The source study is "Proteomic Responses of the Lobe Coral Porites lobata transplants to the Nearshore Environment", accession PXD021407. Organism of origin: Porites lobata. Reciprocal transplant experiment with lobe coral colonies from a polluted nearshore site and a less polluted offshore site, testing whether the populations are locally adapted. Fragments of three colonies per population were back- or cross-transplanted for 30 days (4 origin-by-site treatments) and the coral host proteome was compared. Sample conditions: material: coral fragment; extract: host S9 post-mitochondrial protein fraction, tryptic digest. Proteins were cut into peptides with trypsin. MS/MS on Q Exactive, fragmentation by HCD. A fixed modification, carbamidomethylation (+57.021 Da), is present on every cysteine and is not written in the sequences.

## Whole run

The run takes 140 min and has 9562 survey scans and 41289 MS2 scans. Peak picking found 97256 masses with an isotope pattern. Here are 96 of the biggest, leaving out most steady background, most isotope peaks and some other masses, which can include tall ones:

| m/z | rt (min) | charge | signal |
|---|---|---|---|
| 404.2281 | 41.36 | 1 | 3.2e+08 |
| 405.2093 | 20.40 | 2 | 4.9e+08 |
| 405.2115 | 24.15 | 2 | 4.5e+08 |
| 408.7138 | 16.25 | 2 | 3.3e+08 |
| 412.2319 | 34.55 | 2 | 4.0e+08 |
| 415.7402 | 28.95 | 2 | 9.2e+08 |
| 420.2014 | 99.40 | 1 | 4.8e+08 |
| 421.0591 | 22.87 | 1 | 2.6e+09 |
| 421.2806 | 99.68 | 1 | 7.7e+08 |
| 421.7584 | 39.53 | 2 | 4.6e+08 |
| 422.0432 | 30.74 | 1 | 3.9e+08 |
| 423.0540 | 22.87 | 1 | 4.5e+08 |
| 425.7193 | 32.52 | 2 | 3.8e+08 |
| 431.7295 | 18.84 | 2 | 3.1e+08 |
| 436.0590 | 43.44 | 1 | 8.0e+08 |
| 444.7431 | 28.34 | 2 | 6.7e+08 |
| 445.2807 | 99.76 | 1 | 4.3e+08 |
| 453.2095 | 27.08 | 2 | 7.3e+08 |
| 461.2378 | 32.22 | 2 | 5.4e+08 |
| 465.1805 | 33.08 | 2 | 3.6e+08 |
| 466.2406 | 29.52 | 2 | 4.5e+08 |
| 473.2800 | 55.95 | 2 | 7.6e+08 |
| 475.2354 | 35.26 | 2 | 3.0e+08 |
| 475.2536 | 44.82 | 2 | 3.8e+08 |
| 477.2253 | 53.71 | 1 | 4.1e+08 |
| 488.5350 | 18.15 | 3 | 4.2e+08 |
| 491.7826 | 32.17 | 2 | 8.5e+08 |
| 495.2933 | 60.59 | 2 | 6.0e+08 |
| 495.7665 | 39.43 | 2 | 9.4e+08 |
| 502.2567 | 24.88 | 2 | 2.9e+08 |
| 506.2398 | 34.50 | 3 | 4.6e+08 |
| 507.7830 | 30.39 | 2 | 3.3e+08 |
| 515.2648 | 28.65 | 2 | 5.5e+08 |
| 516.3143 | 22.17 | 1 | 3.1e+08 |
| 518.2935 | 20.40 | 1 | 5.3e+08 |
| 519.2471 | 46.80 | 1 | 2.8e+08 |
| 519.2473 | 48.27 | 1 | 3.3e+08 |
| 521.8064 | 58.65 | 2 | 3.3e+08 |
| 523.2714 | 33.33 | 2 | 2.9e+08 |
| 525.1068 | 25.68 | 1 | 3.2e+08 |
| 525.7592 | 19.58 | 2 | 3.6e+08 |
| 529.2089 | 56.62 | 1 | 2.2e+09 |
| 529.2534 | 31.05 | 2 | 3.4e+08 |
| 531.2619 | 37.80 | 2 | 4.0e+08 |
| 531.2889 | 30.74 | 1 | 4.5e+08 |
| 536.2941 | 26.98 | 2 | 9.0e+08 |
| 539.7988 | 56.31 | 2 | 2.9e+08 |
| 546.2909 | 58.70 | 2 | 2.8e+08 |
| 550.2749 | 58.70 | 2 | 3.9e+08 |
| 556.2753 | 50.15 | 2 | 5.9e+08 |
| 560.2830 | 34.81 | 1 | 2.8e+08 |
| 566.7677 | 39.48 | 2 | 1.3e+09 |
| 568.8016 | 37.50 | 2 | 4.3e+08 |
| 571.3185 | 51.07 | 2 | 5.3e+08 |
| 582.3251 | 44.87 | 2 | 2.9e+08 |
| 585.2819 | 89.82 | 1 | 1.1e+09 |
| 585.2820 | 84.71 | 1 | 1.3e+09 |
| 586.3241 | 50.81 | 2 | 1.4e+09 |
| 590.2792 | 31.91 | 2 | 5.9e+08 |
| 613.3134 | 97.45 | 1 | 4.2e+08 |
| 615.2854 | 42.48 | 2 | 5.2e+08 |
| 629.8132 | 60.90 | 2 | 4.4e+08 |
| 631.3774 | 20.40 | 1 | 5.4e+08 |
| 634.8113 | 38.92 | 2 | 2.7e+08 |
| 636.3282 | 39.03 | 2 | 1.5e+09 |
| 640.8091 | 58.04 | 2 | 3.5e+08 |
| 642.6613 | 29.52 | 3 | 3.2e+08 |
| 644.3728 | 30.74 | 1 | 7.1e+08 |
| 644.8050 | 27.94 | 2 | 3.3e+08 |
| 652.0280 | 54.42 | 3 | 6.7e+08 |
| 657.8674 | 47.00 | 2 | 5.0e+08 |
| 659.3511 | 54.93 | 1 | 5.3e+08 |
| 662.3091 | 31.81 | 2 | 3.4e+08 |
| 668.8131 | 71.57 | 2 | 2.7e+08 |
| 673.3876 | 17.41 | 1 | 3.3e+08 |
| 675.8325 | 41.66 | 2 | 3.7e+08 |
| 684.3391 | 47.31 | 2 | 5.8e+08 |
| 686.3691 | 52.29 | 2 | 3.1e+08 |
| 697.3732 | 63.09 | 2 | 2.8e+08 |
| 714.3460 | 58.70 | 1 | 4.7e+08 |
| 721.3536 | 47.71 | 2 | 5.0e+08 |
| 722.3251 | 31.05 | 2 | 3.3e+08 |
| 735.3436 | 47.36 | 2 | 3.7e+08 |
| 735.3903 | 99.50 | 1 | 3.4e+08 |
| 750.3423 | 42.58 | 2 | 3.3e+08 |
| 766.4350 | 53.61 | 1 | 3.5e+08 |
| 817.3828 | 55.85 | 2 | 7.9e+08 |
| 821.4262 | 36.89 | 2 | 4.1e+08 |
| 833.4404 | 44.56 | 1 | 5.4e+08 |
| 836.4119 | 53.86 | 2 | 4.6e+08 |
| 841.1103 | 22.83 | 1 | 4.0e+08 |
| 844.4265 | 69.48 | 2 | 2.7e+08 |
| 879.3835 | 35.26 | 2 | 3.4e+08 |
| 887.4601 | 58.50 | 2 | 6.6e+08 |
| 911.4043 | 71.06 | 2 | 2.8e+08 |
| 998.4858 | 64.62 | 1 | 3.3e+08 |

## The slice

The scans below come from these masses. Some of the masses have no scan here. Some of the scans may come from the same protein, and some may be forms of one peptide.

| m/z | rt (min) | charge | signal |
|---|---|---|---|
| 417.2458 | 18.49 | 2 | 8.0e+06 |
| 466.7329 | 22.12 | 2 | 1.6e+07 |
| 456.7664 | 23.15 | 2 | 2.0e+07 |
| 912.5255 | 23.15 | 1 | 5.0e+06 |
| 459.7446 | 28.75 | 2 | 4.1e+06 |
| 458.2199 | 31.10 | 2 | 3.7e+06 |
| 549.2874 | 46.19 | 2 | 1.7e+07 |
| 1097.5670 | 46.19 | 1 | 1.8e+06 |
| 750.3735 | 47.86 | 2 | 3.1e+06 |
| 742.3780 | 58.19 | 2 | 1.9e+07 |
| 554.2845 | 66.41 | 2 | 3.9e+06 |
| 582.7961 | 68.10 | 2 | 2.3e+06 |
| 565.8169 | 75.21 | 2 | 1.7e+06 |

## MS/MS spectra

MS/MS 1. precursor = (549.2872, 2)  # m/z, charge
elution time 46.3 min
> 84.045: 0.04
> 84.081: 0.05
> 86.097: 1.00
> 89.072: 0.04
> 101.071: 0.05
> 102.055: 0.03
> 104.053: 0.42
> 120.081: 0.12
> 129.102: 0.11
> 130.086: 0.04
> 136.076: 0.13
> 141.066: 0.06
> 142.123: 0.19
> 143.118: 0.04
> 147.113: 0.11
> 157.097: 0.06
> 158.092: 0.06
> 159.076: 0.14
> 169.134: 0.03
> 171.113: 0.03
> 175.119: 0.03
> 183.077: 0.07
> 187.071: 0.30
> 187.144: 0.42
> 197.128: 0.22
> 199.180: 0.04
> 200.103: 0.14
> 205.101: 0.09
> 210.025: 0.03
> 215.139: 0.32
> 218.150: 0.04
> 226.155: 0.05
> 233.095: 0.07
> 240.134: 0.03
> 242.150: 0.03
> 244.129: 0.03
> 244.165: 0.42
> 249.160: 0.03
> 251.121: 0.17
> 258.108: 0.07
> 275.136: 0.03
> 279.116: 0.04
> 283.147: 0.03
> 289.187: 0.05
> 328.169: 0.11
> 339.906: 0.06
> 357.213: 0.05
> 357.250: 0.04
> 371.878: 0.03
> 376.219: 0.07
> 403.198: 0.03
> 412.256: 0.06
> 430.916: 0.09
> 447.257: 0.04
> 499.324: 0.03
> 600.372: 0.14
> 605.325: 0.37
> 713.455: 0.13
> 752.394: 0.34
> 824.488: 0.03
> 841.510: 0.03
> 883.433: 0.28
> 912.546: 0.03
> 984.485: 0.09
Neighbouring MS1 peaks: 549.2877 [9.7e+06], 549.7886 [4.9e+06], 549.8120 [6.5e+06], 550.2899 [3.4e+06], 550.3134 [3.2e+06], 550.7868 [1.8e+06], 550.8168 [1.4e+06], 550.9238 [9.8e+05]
Fragment matches: y1 +K 147.113, y2 +A 218.150, y3 +A 289.187, y4 +S 376.219, y5 +A 447.257, y7 +GT 605.325, y8 +F 752.394, y9 +M 883.433, y10 +T 984.485, b2 +IT 215.139, y1-H2O 129.102, y1-NH3 130.086, b2-H2O 197.128, b3-H2O 328.169, a2 187.144, internal GT-H2O 141.066, internal GT 159.076, internal TM-CO 205.101, internal TM 233.095, internal MF-CO 251.121, internal MF 279.116, imm. K-NH3 84.081, imm. L/I 86.097, imm. M 104.053, imm. F 120.081
Ranked matches:
1. ITMFGTASAAK (high, 99%)
Source protein: Enoyl reductase (ER) domain-containing protein (PLOB_00011468, A0ABN8QZ56)

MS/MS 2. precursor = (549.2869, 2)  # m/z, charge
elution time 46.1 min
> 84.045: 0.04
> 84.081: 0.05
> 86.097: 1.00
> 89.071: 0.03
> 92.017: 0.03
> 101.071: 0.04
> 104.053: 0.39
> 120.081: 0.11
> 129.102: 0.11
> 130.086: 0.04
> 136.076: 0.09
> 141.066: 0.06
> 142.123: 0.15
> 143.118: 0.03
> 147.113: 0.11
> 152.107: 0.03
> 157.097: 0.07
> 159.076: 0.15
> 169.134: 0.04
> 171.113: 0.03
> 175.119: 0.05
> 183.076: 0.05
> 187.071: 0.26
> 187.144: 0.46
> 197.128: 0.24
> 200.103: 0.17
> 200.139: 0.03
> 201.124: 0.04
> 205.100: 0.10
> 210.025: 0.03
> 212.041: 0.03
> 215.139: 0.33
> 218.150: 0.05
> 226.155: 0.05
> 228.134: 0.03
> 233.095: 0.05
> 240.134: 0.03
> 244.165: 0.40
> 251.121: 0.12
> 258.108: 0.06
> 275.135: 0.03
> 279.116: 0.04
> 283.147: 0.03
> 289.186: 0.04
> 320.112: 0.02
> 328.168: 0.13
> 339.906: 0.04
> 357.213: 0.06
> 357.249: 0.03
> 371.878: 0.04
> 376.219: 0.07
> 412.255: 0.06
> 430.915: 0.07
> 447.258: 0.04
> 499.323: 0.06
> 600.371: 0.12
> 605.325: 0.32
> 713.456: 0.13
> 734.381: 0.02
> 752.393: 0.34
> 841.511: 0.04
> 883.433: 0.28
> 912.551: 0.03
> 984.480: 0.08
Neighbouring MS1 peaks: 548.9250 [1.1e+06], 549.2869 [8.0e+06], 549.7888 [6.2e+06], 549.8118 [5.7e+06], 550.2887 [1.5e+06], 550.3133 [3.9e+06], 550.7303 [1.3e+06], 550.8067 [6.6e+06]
The same precursor as scan 1 and at about the same time. Recurring here: that scan's y2, y3, y4, y5, y7, y8, y9 and y10.
Fragment matches: y1 +K 147.113, y2 +A 218.150, y3 +A 289.186, y4 +S 376.219, y5 +A 447.258, y7 +GT 605.325, y8 +F 752.393, y9 +M 883.433, y10 +T 984.480, b2 +IT 215.139, y1-H2O 129.102, y1-NH3 130.086, y2-H2O 200.139, y2-NH3 201.124, y8-H2O 734.381, b2-H2O 197.128, b3-H2O 328.168, a2 187.144, internal GT-H2O 141.066, internal GT 159.076, internal TM-CO 205.100, internal TM 233.095, internal MF-CO 251.121, internal MF 279.116, imm. K-NH3 84.081, imm. L/I 86.097, imm. M 104.053, imm. F 120.081
Ranked matches:
1. ITMFGTASAAK (high, 99%)
Source protein: Enoyl reductase (ER) domain-containing protein (PLOB_00011468, A0ABN8QZ56)

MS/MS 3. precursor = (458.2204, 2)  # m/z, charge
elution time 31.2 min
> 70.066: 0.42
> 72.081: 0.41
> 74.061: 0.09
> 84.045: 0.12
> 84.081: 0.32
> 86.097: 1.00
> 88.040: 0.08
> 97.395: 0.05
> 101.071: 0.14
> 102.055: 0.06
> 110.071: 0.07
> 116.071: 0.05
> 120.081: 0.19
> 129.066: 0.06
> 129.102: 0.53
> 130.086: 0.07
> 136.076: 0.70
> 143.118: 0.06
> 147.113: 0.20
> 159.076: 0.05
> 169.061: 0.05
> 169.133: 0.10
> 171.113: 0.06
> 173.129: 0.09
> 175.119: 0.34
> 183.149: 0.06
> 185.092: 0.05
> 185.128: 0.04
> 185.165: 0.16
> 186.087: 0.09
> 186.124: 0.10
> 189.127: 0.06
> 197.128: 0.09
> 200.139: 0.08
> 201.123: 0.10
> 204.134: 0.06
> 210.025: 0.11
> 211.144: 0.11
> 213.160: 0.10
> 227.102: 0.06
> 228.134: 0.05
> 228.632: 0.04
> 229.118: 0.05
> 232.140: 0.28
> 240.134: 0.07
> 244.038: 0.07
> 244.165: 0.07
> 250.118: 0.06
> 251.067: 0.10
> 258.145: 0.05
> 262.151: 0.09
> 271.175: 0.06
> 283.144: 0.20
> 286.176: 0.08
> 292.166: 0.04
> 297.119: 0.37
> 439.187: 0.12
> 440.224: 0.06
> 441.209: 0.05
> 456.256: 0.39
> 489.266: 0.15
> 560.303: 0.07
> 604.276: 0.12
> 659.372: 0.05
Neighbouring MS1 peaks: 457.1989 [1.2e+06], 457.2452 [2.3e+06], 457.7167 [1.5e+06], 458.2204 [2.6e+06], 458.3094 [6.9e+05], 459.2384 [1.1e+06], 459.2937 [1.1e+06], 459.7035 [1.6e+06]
Fragment matches: y1 +R 175.119, y4 +PSP 456.256, y4(2+) 228.632, b2 +[Gln->pyro-Glu]-QG 169.061, b3 +Q 297.119, a1 84.045, imm. P 70.066, imm. Q 101.071, imm. Y 136.076
Ranked matches:
1. [Gln->pyro-Glu]-QGQYPSPR (fairly high, 90%)
Source protein: Enoyl reductase (ER) domain-containing protein (PLOB_00011468, A0ABN8QZ56)

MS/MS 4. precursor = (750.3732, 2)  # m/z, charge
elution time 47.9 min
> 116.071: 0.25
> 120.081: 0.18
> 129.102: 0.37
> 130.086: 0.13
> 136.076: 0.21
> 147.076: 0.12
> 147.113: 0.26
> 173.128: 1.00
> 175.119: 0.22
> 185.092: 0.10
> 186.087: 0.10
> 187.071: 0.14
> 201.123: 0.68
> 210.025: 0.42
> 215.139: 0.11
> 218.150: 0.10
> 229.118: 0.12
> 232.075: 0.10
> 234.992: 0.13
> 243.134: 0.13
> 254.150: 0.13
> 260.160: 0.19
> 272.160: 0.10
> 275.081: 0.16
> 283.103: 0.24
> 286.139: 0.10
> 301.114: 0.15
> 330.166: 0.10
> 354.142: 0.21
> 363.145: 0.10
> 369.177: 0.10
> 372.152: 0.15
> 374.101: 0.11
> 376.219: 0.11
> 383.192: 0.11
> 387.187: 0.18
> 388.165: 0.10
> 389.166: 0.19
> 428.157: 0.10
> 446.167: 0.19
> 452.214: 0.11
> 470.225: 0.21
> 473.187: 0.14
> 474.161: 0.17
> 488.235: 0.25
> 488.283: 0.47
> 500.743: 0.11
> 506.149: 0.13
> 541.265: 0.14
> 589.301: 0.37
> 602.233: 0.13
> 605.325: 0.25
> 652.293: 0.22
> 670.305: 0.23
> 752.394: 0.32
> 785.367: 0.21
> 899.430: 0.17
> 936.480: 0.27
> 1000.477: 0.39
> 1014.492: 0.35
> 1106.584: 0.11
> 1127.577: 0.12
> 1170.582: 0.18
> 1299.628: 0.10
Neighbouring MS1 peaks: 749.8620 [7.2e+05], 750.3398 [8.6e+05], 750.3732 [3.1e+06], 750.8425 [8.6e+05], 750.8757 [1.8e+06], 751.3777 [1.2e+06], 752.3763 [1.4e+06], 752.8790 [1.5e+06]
Compared with scan 1, the neutral mass is about 402.17 Da heavier. Shared peaks include that scan's y1, y2, y4, y7 and y8.
Fragment matches: y1 +K 147.113, y2 +A 218.150, y4 +SA 376.219, y7 +GTA 605.325, y8 +F 752.394, y9 +M[Oxidation] 899.430, y10 +T 1000.477, y10(2+) 500.743, y12 +GI 1170.582, y13 +E 1299.628, b2 +TV 201.123, b3 +E 330.166, b4 +G 387.187, y1-H2O 129.102, y1-NH3 130.086, y3-NH3 272.160, y10-CH4SO 936.480, y12-CH4SO 1106.584, b4-H2O 369.177, a2 173.128, internal VEG 286.139, imm. F 120.081
Ranked matches:
1. TVEGITM[Oxidation]FGTASAAK (high, 99%)
Source protein: Enoyl reductase (ER) domain-containing protein (PLOB_00011468, A0ABN8QZ56)

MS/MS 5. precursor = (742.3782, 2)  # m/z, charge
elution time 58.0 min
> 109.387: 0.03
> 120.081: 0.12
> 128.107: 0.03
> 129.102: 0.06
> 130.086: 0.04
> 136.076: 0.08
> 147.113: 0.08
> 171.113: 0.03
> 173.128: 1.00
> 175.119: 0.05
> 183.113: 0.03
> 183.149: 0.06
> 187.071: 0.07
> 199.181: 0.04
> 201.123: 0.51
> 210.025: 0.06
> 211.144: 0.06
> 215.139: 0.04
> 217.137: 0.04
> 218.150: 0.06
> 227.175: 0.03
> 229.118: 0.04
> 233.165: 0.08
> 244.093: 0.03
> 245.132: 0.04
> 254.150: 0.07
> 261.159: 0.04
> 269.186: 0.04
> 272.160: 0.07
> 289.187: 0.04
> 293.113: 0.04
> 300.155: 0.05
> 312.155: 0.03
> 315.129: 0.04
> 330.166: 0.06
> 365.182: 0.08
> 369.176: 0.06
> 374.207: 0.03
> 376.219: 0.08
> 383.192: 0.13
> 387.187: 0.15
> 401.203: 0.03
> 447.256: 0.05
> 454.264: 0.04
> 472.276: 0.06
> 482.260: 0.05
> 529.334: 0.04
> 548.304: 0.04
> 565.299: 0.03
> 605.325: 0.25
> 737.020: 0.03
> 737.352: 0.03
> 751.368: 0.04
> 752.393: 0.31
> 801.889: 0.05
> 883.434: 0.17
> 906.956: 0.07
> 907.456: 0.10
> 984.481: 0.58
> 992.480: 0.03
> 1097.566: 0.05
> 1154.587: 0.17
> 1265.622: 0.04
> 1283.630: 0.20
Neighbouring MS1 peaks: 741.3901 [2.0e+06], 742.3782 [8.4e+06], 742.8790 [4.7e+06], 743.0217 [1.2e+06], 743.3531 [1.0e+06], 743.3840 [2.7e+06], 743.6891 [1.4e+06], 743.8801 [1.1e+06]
Compared with scan 4, the neutral mass is about 15.99 Da lighter. The peaks in common include that scan's b2, b3, b4, y1, y2, y4, y7 and y8. Moved by the same mass: that scan's y9 to 883.434, y10 to 984.481, y12 to 1154.587, y13 to 1283.630.
Fragment matches: y1 +K 147.113, y2 +A 218.150, y3 +A 289.187, y4 +S 376.219, y5 +A 447.256, y6 +T 548.304, y7 +G 605.325, y8 +F 752.393, y9 +M 883.434, y10 +T 984.481, y11 +I 1097.566, y12 +G 1154.587, y13 +E 1283.630, b2 +TV 201.123, b3 +E 330.166, b4 +G 387.187, y1-H2O 129.102, y1-NH3 130.086, y3-NH3 272.160, y13-H2O 1265.622, b2-H2O 183.113, b3-H2O 312.155, b4-H2O 369.176, b5-H2O 482.260, a2 173.128, internal GI 171.113, internal EG 187.071, internal IT 215.139, internal VE 229.118, internal EGI 300.155, internal EGIT 401.203, imm. F 120.081
Ranked matches:
1. TVEGITMFGTASAAK (high, 99%)
Source protein: Enoyl reductase (ER) domain-containing protein (PLOB_00011468, A0ABN8QZ56)

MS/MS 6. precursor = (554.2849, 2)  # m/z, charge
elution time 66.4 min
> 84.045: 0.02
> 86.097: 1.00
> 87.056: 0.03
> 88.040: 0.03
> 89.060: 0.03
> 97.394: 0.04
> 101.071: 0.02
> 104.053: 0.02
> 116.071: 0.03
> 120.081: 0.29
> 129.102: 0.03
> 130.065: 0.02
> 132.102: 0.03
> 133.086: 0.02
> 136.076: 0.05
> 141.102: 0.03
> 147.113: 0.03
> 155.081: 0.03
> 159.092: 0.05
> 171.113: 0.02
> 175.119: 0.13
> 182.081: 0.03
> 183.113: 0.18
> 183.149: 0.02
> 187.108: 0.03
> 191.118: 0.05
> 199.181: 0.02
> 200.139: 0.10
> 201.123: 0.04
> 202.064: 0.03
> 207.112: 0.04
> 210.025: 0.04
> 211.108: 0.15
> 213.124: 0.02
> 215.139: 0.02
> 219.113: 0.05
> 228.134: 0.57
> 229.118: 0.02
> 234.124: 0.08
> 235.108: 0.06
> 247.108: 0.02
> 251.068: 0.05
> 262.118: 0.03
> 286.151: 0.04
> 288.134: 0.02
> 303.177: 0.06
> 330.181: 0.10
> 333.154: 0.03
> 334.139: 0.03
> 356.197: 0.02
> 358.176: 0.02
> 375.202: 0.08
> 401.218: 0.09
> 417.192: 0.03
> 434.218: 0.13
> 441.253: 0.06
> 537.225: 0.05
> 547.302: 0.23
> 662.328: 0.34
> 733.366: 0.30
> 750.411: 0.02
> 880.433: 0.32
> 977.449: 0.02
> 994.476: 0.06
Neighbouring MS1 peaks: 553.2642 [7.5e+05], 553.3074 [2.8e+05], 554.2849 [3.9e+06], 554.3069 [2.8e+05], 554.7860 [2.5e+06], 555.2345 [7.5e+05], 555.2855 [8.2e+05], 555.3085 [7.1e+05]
Fragment matches: y1 +R 175.119, y2 +Q 303.177, y3 +M 434.218, y4 +I 547.302, y5 +D 662.328, y6 +A 733.366, y7 +F 880.433, y8 +N 994.476, b2 +LN 228.134, b3 +F 375.202, y2-NH3 286.151, y3-NH3 417.192, y8-NH3 977.449, b2-NH3 211.108, b3-NH3 358.176, a2 200.139, internal FA-CO 191.118, internal DI-CO 201.123, internal FA 219.113, internal DI 229.118, internal NF-CO 234.124, internal NF 262.118, internal NFA 333.154, internal FAD 334.139, imm. Q-NH3 84.045, imm. L/I 86.097, imm. N 87.056, imm. D 88.040, imm. Q 101.071, imm. M 104.053, imm. F 120.081
Ranked matches:
1. LNFADIMQR (high, 99%)
Source protein: Enoyl reductase (ER) domain-containing protein (PLOB_00011468, A0ABN8QZ56)

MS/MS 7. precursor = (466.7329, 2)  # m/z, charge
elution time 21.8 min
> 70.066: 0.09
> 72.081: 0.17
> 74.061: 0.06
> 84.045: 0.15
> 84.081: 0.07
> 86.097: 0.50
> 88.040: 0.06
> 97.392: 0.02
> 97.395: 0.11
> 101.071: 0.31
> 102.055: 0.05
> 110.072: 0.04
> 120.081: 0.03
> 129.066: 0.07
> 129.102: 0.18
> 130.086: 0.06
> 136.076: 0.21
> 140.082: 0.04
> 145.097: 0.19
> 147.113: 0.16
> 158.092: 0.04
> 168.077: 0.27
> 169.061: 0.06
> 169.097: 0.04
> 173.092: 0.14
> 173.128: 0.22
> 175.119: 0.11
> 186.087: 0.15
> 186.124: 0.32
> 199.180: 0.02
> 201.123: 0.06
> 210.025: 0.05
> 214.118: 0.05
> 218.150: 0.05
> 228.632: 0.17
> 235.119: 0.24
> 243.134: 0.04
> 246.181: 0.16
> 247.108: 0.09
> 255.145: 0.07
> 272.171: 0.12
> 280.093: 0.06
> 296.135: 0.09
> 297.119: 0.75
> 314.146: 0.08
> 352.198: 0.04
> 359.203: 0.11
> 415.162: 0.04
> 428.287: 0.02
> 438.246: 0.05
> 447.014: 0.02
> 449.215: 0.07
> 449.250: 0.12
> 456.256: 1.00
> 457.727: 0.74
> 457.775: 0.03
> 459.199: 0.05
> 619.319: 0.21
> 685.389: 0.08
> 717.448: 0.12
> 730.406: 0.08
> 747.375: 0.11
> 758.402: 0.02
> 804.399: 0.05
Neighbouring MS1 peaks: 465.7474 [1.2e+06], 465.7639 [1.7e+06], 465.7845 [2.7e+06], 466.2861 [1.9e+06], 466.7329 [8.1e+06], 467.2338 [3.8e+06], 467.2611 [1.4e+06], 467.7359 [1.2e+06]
Relative to scan 3, the neutral mass is about 17.02 Da heavier. The peaks in common include that scan's y1, y4 and y4(2+). Shifted by that mass: scan 3's b2 to 186.087, b3 to 314.146.
Fragment matches: y1 +R 175.119, y2 +P 272.171, y3 +S 359.203, y4 +P 456.256, y4(2+) 228.632, y5 +Y 619.319, y6 +Q 747.375, y7 +G 804.399, b2 +QG 186.087, b3 +Q 314.146, y2-NH3 255.145, y4-H2O 438.246, b2-H2O 168.077, b2-NH3 169.061, b3-H2O 296.135, b3-NH3 297.119, b4-H2O 459.199, a1 101.071, a2 158.092, prec-H2O(2+) 457.727, imm. P 70.066, imm. Q-NH3 84.045, imm. Y 136.076
Ranked matches:
1. QGQYPSPR (high, 99%)
Source protein: Enoyl reductase (ER) domain-containing protein (PLOB_00011468, A0ABN8QZ56)

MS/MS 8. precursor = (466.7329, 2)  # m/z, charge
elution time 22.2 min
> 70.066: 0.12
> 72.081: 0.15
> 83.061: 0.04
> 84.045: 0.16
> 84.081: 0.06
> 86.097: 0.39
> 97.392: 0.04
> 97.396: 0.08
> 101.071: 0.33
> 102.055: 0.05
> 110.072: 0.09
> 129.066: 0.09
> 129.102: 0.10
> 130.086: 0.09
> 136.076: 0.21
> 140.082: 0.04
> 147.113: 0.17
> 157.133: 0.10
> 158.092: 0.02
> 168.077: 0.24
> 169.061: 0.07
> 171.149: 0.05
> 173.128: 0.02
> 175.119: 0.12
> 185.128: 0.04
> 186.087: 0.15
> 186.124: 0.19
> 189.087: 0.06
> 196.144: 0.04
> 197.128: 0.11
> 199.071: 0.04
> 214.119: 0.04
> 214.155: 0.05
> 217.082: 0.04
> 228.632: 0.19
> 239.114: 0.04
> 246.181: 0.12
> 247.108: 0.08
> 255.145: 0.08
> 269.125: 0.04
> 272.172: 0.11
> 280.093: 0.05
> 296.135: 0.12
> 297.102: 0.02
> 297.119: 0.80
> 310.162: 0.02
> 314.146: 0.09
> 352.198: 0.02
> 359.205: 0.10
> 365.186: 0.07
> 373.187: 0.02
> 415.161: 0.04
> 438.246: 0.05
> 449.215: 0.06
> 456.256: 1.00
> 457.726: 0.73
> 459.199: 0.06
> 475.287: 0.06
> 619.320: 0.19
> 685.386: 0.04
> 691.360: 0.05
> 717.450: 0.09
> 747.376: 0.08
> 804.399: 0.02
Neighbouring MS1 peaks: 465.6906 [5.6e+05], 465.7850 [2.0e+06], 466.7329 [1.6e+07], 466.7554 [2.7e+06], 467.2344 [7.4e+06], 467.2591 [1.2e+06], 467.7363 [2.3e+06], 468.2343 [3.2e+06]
Same precursor as scan 7 and at about the same time. The peaks in common include that scan's y1, y2, y3, y4, y4(2+), y5, y6 and y7.
Fragment matches: y1 +R 175.119, y2 +P 272.172, y3 +S 359.205, y4 +P 456.256, y4(2+) 228.632, y5 +Y 619.320, y5(2+) 310.162, y6 +Q 747.376, y7 +G 804.399, b2 +QG 186.087, b3 +Q 314.146, y2-NH3 255.145, y4-H2O 438.246, y6-H2O(2+) 365.186, b2-H2O 168.077, b2-NH3 169.061, b3-H2O 296.135, b3-NH3 297.119, b4-H2O 459.199, a1 101.071, a2 158.092, prec-H2O(2+) 457.726, imm. P 70.066, imm. Q-NH3 84.045, imm. Y 136.076
Ranked matches:
1. QGQYPSPR (high, 99%)
Source protein: Enoyl reductase (ER) domain-containing protein (PLOB_00011468, A0ABN8QZ56)

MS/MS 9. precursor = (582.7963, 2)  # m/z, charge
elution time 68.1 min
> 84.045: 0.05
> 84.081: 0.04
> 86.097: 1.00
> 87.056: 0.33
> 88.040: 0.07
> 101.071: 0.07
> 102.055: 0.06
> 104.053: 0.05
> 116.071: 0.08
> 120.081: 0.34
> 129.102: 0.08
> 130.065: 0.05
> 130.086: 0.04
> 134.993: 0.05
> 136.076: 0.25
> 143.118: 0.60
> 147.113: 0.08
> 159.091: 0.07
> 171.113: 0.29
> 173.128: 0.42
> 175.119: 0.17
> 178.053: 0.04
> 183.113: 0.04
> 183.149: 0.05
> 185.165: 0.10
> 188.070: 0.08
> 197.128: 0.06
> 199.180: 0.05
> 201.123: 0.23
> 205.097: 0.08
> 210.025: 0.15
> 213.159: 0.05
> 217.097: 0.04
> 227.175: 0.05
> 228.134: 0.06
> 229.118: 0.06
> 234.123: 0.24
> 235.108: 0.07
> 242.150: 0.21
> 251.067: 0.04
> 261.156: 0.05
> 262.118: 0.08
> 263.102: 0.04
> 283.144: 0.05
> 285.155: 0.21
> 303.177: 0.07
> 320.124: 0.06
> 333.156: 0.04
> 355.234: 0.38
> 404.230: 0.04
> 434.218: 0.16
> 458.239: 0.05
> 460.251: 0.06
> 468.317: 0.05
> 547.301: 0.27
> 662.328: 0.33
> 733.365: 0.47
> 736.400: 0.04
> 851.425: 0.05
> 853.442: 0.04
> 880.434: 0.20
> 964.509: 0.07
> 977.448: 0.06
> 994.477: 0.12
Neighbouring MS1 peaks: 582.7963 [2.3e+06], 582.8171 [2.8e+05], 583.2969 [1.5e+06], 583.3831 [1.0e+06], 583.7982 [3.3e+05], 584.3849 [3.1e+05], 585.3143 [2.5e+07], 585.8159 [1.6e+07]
Compared with scan 6, this peptide measures about 57.02 Da heavier. The peaks in common include scan 6's y1, y2, y3, y4, y5, y6, y7 and y8. Shifted by that mass: scan 6's b2 to 285.155 (b3 here).
Fragment matches: y1 +R 175.119, y2 +Q 303.177, y3 +M 434.218, y4 +I 547.301, y5 +D 662.328, y6 +A 733.365, y7 +F 880.434, y8 +N 994.477, b2 +GL 171.113, b3 +N 285.155, y8-NH3 977.448, a2 143.118, internal DI-CO 201.123, internal LN 228.134, internal DI 229.118, internal NF-CO 234.123, internal NF 262.118, internal NFA 333.156, imm. Q-NH3 84.045, imm. L/I 86.097, imm. N 87.056, imm. D 88.040, imm. Q 101.071, imm. M 104.053, imm. F 120.081
Ranked matches:
1. GLNFADIMQR (high, 99%)
Source protein: Enoyl reductase (ER) domain-containing protein (PLOB_00011468, A0ABN8QZ56)

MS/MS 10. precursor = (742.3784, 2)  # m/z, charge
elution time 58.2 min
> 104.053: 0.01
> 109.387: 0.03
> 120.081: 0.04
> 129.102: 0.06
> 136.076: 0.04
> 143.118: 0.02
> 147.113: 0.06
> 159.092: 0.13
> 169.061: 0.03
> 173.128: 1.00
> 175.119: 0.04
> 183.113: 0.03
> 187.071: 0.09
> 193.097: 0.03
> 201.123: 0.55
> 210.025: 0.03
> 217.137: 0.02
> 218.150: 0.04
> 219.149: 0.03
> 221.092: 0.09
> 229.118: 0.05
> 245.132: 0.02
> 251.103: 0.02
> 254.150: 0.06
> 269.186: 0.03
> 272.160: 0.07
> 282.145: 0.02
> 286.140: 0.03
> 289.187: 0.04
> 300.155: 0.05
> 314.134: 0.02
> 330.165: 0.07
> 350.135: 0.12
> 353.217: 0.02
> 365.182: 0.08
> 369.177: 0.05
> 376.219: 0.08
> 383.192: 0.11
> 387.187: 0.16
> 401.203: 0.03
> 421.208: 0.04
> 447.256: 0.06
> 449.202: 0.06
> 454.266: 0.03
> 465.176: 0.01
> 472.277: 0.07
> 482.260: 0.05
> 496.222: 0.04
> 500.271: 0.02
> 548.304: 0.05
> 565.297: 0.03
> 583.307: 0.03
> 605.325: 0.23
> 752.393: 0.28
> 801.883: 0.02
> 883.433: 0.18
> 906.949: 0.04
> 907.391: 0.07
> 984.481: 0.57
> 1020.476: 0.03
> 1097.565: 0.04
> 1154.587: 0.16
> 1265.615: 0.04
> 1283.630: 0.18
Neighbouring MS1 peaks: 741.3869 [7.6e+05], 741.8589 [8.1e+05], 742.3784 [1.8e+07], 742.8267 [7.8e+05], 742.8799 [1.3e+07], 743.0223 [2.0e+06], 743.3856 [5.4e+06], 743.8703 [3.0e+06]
The same precursor as scan 5 and at about the same time. Shared peaks include that scan's y6, y7, y8, y9, y10, y11, y12 and y13.
Fragment matches: y1 +K 147.113, y2 +A 218.150, y3 +A 289.187, y4 +S 376.219, y5 +A 447.256, y6 +T 548.304, y7 +G 605.325, y8 +F 752.393, y9 +M 883.433, y10 +T 984.481, y11 +I 1097.565, y12 +G 1154.587, y13 +E 1283.630, b2 +TV 201.123, b3 +E 330.165, b4 +G 387.187, b5 +I 500.271, y1-H2O 129.102, y3-NH3 272.160, y13-H2O 1265.615, b2-H2O 183.113, b4-H2O 369.177, b5-H2O 482.260, b6-H2O 583.307, a2 173.128, a5 472.277, internal EG-H2O 169.061, internal EG 187.071, internal VE 229.118, internal EGI-H2O 282.145, internal VEG 286.140, internal EGI 300.155, internal EGIT 401.203, imm. M 104.053, imm. F 120.081
Ranked matches:
1. TVEGITMFGTASAAK (high, 99%)
Source protein: Enoyl reductase (ER) domain-containing protein (PLOB_00011468, A0ABN8QZ56)

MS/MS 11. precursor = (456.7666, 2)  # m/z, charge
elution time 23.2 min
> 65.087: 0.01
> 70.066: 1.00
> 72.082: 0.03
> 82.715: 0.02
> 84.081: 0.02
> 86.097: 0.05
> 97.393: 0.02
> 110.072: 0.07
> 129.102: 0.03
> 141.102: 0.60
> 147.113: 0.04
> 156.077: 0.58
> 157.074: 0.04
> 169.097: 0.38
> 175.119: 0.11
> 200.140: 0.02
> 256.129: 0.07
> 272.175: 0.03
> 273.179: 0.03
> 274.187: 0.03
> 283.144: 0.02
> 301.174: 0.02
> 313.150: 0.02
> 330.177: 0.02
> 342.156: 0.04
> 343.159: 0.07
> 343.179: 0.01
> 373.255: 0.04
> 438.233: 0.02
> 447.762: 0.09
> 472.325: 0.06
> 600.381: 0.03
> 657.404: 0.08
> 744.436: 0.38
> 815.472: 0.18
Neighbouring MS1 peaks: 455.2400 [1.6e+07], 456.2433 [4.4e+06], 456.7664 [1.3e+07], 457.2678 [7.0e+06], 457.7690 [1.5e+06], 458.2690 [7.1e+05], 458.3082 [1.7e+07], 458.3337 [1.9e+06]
Fragment matches: y1 +R 175.119, y2 +V 274.187, y3 +V 373.255, y4 +V 472.325, y5 +Q 600.381, y6 +G 657.404, y7 +S 744.436, y8 +A 815.472, b2 +PA 169.097, b3 +S 256.129, b4 +G 313.150, a2 141.102, prec-H2O(2+) 447.762, imm. P 70.066, imm. V 72.082
Ranked matches:
1. PASGQVVVR (high, 99%)
Source protein: Enoyl reductase (ER) domain-containing protein (PLOB_00011468, A0ABN8QZ56)

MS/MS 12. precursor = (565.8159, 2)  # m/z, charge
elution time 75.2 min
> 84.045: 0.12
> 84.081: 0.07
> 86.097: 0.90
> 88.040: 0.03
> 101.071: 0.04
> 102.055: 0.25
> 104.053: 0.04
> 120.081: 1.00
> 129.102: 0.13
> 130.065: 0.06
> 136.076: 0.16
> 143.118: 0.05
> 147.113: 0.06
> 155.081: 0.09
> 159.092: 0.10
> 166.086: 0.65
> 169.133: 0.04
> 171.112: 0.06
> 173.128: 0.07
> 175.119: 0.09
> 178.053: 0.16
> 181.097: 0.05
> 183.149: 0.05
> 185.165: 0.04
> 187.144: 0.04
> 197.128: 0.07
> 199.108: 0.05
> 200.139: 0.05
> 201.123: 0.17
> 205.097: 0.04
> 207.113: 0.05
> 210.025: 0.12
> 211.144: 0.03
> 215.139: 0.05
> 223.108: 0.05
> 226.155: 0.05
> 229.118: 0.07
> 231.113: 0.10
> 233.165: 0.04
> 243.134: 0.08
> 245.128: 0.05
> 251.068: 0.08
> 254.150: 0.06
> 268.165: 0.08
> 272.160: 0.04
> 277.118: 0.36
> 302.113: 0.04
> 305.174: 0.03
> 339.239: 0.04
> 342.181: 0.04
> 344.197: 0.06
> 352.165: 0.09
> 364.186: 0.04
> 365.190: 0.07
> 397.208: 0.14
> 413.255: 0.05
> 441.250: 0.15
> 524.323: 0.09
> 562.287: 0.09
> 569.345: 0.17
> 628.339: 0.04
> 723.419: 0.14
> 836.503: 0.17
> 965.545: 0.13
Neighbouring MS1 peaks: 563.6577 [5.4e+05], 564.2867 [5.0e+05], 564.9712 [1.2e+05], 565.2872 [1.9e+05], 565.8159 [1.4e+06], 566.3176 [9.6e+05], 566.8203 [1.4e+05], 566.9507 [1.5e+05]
Fragment matches: y1 +F 166.086, y5 562.287, b2 +KP 226.155, b5 +PFV 569.345, b7 +PG 723.419, b8 +L 836.503, b9 +E 965.545, y2-H2O 277.118, internal GL-CO 143.118, internal PG 155.081, internal VP-CO 169.133, internal GL 171.112, internal VP 197.128, internal LE-CO 215.139, internal LE 243.134, internal PF 245.128, internal VPG 254.150, internal PGL 268.165, internal PPF 342.181, internal PFV 344.197, internal PGLE 397.208, internal PPFV 441.250, imm. E-H2O 84.045, imm. K-NH3 84.081, imm. L/I 86.097, imm. E 102.055, imm. F 120.081
Ranked matches:
1. KPPFVPGLEF (high, 98%)
Source protein: Enoyl reductase (ER) domain-containing protein (PLOB_00011468, A0ABN8QZ56)

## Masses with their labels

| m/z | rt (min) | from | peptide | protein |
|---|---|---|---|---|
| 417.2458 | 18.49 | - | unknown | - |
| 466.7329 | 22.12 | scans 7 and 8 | QGQYPSPR | Enoyl reductase (ER) domain-containing protein (A0ABN8QZ56) |
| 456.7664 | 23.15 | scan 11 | PASGQVVVR | Enoyl reductase (ER) domain-containing protein (A0ABN8QZ56) |
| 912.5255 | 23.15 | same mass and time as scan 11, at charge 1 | PASGQVVVR | Enoyl reductase (ER) domain-containing protein (A0ABN8QZ56) |
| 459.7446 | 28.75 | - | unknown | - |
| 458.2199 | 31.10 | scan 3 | [Gln->pyro-Glu]-QGQYPSPR | Enoyl reductase (ER) domain-containing protein (A0ABN8QZ56) |
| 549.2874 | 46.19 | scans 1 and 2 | ITMFGTASAAK | Enoyl reductase (ER) domain-containing protein (A0ABN8QZ56) |
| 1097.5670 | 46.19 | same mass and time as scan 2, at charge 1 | ITMFGTASAAK | Enoyl reductase (ER) domain-containing protein (A0ABN8QZ56) |
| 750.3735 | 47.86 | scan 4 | TVEGITM[Oxidation]FGTASAAK | Enoyl reductase (ER) domain-containing protein (A0ABN8QZ56) |
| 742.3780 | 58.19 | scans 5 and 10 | TVEGITMFGTASAAK | Enoyl reductase (ER) domain-containing protein (A0ABN8QZ56) |
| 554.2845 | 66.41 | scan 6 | LNFADIMQR | Enoyl reductase (ER) domain-containing protein (A0ABN8QZ56) |
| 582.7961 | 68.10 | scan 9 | GLNFADIMQR | Enoyl reductase (ER) domain-containing protein (A0ABN8QZ56) |
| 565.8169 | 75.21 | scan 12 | KPPFVPGLEF | Enoyl reductase (ER) domain-containing protein (A0ABN8QZ56) |

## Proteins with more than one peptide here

- Scans 1, 2, 3, 4, 5, 6, 7, 8, 9, 10, 11 and 12: 7 peptides of Enoyl reductase (ER) domain-containing protein (PLOB_00011468, A0ABN8QZ56). These scans cover residues 63-71, 76-103 and 200-214 of its 477 residues.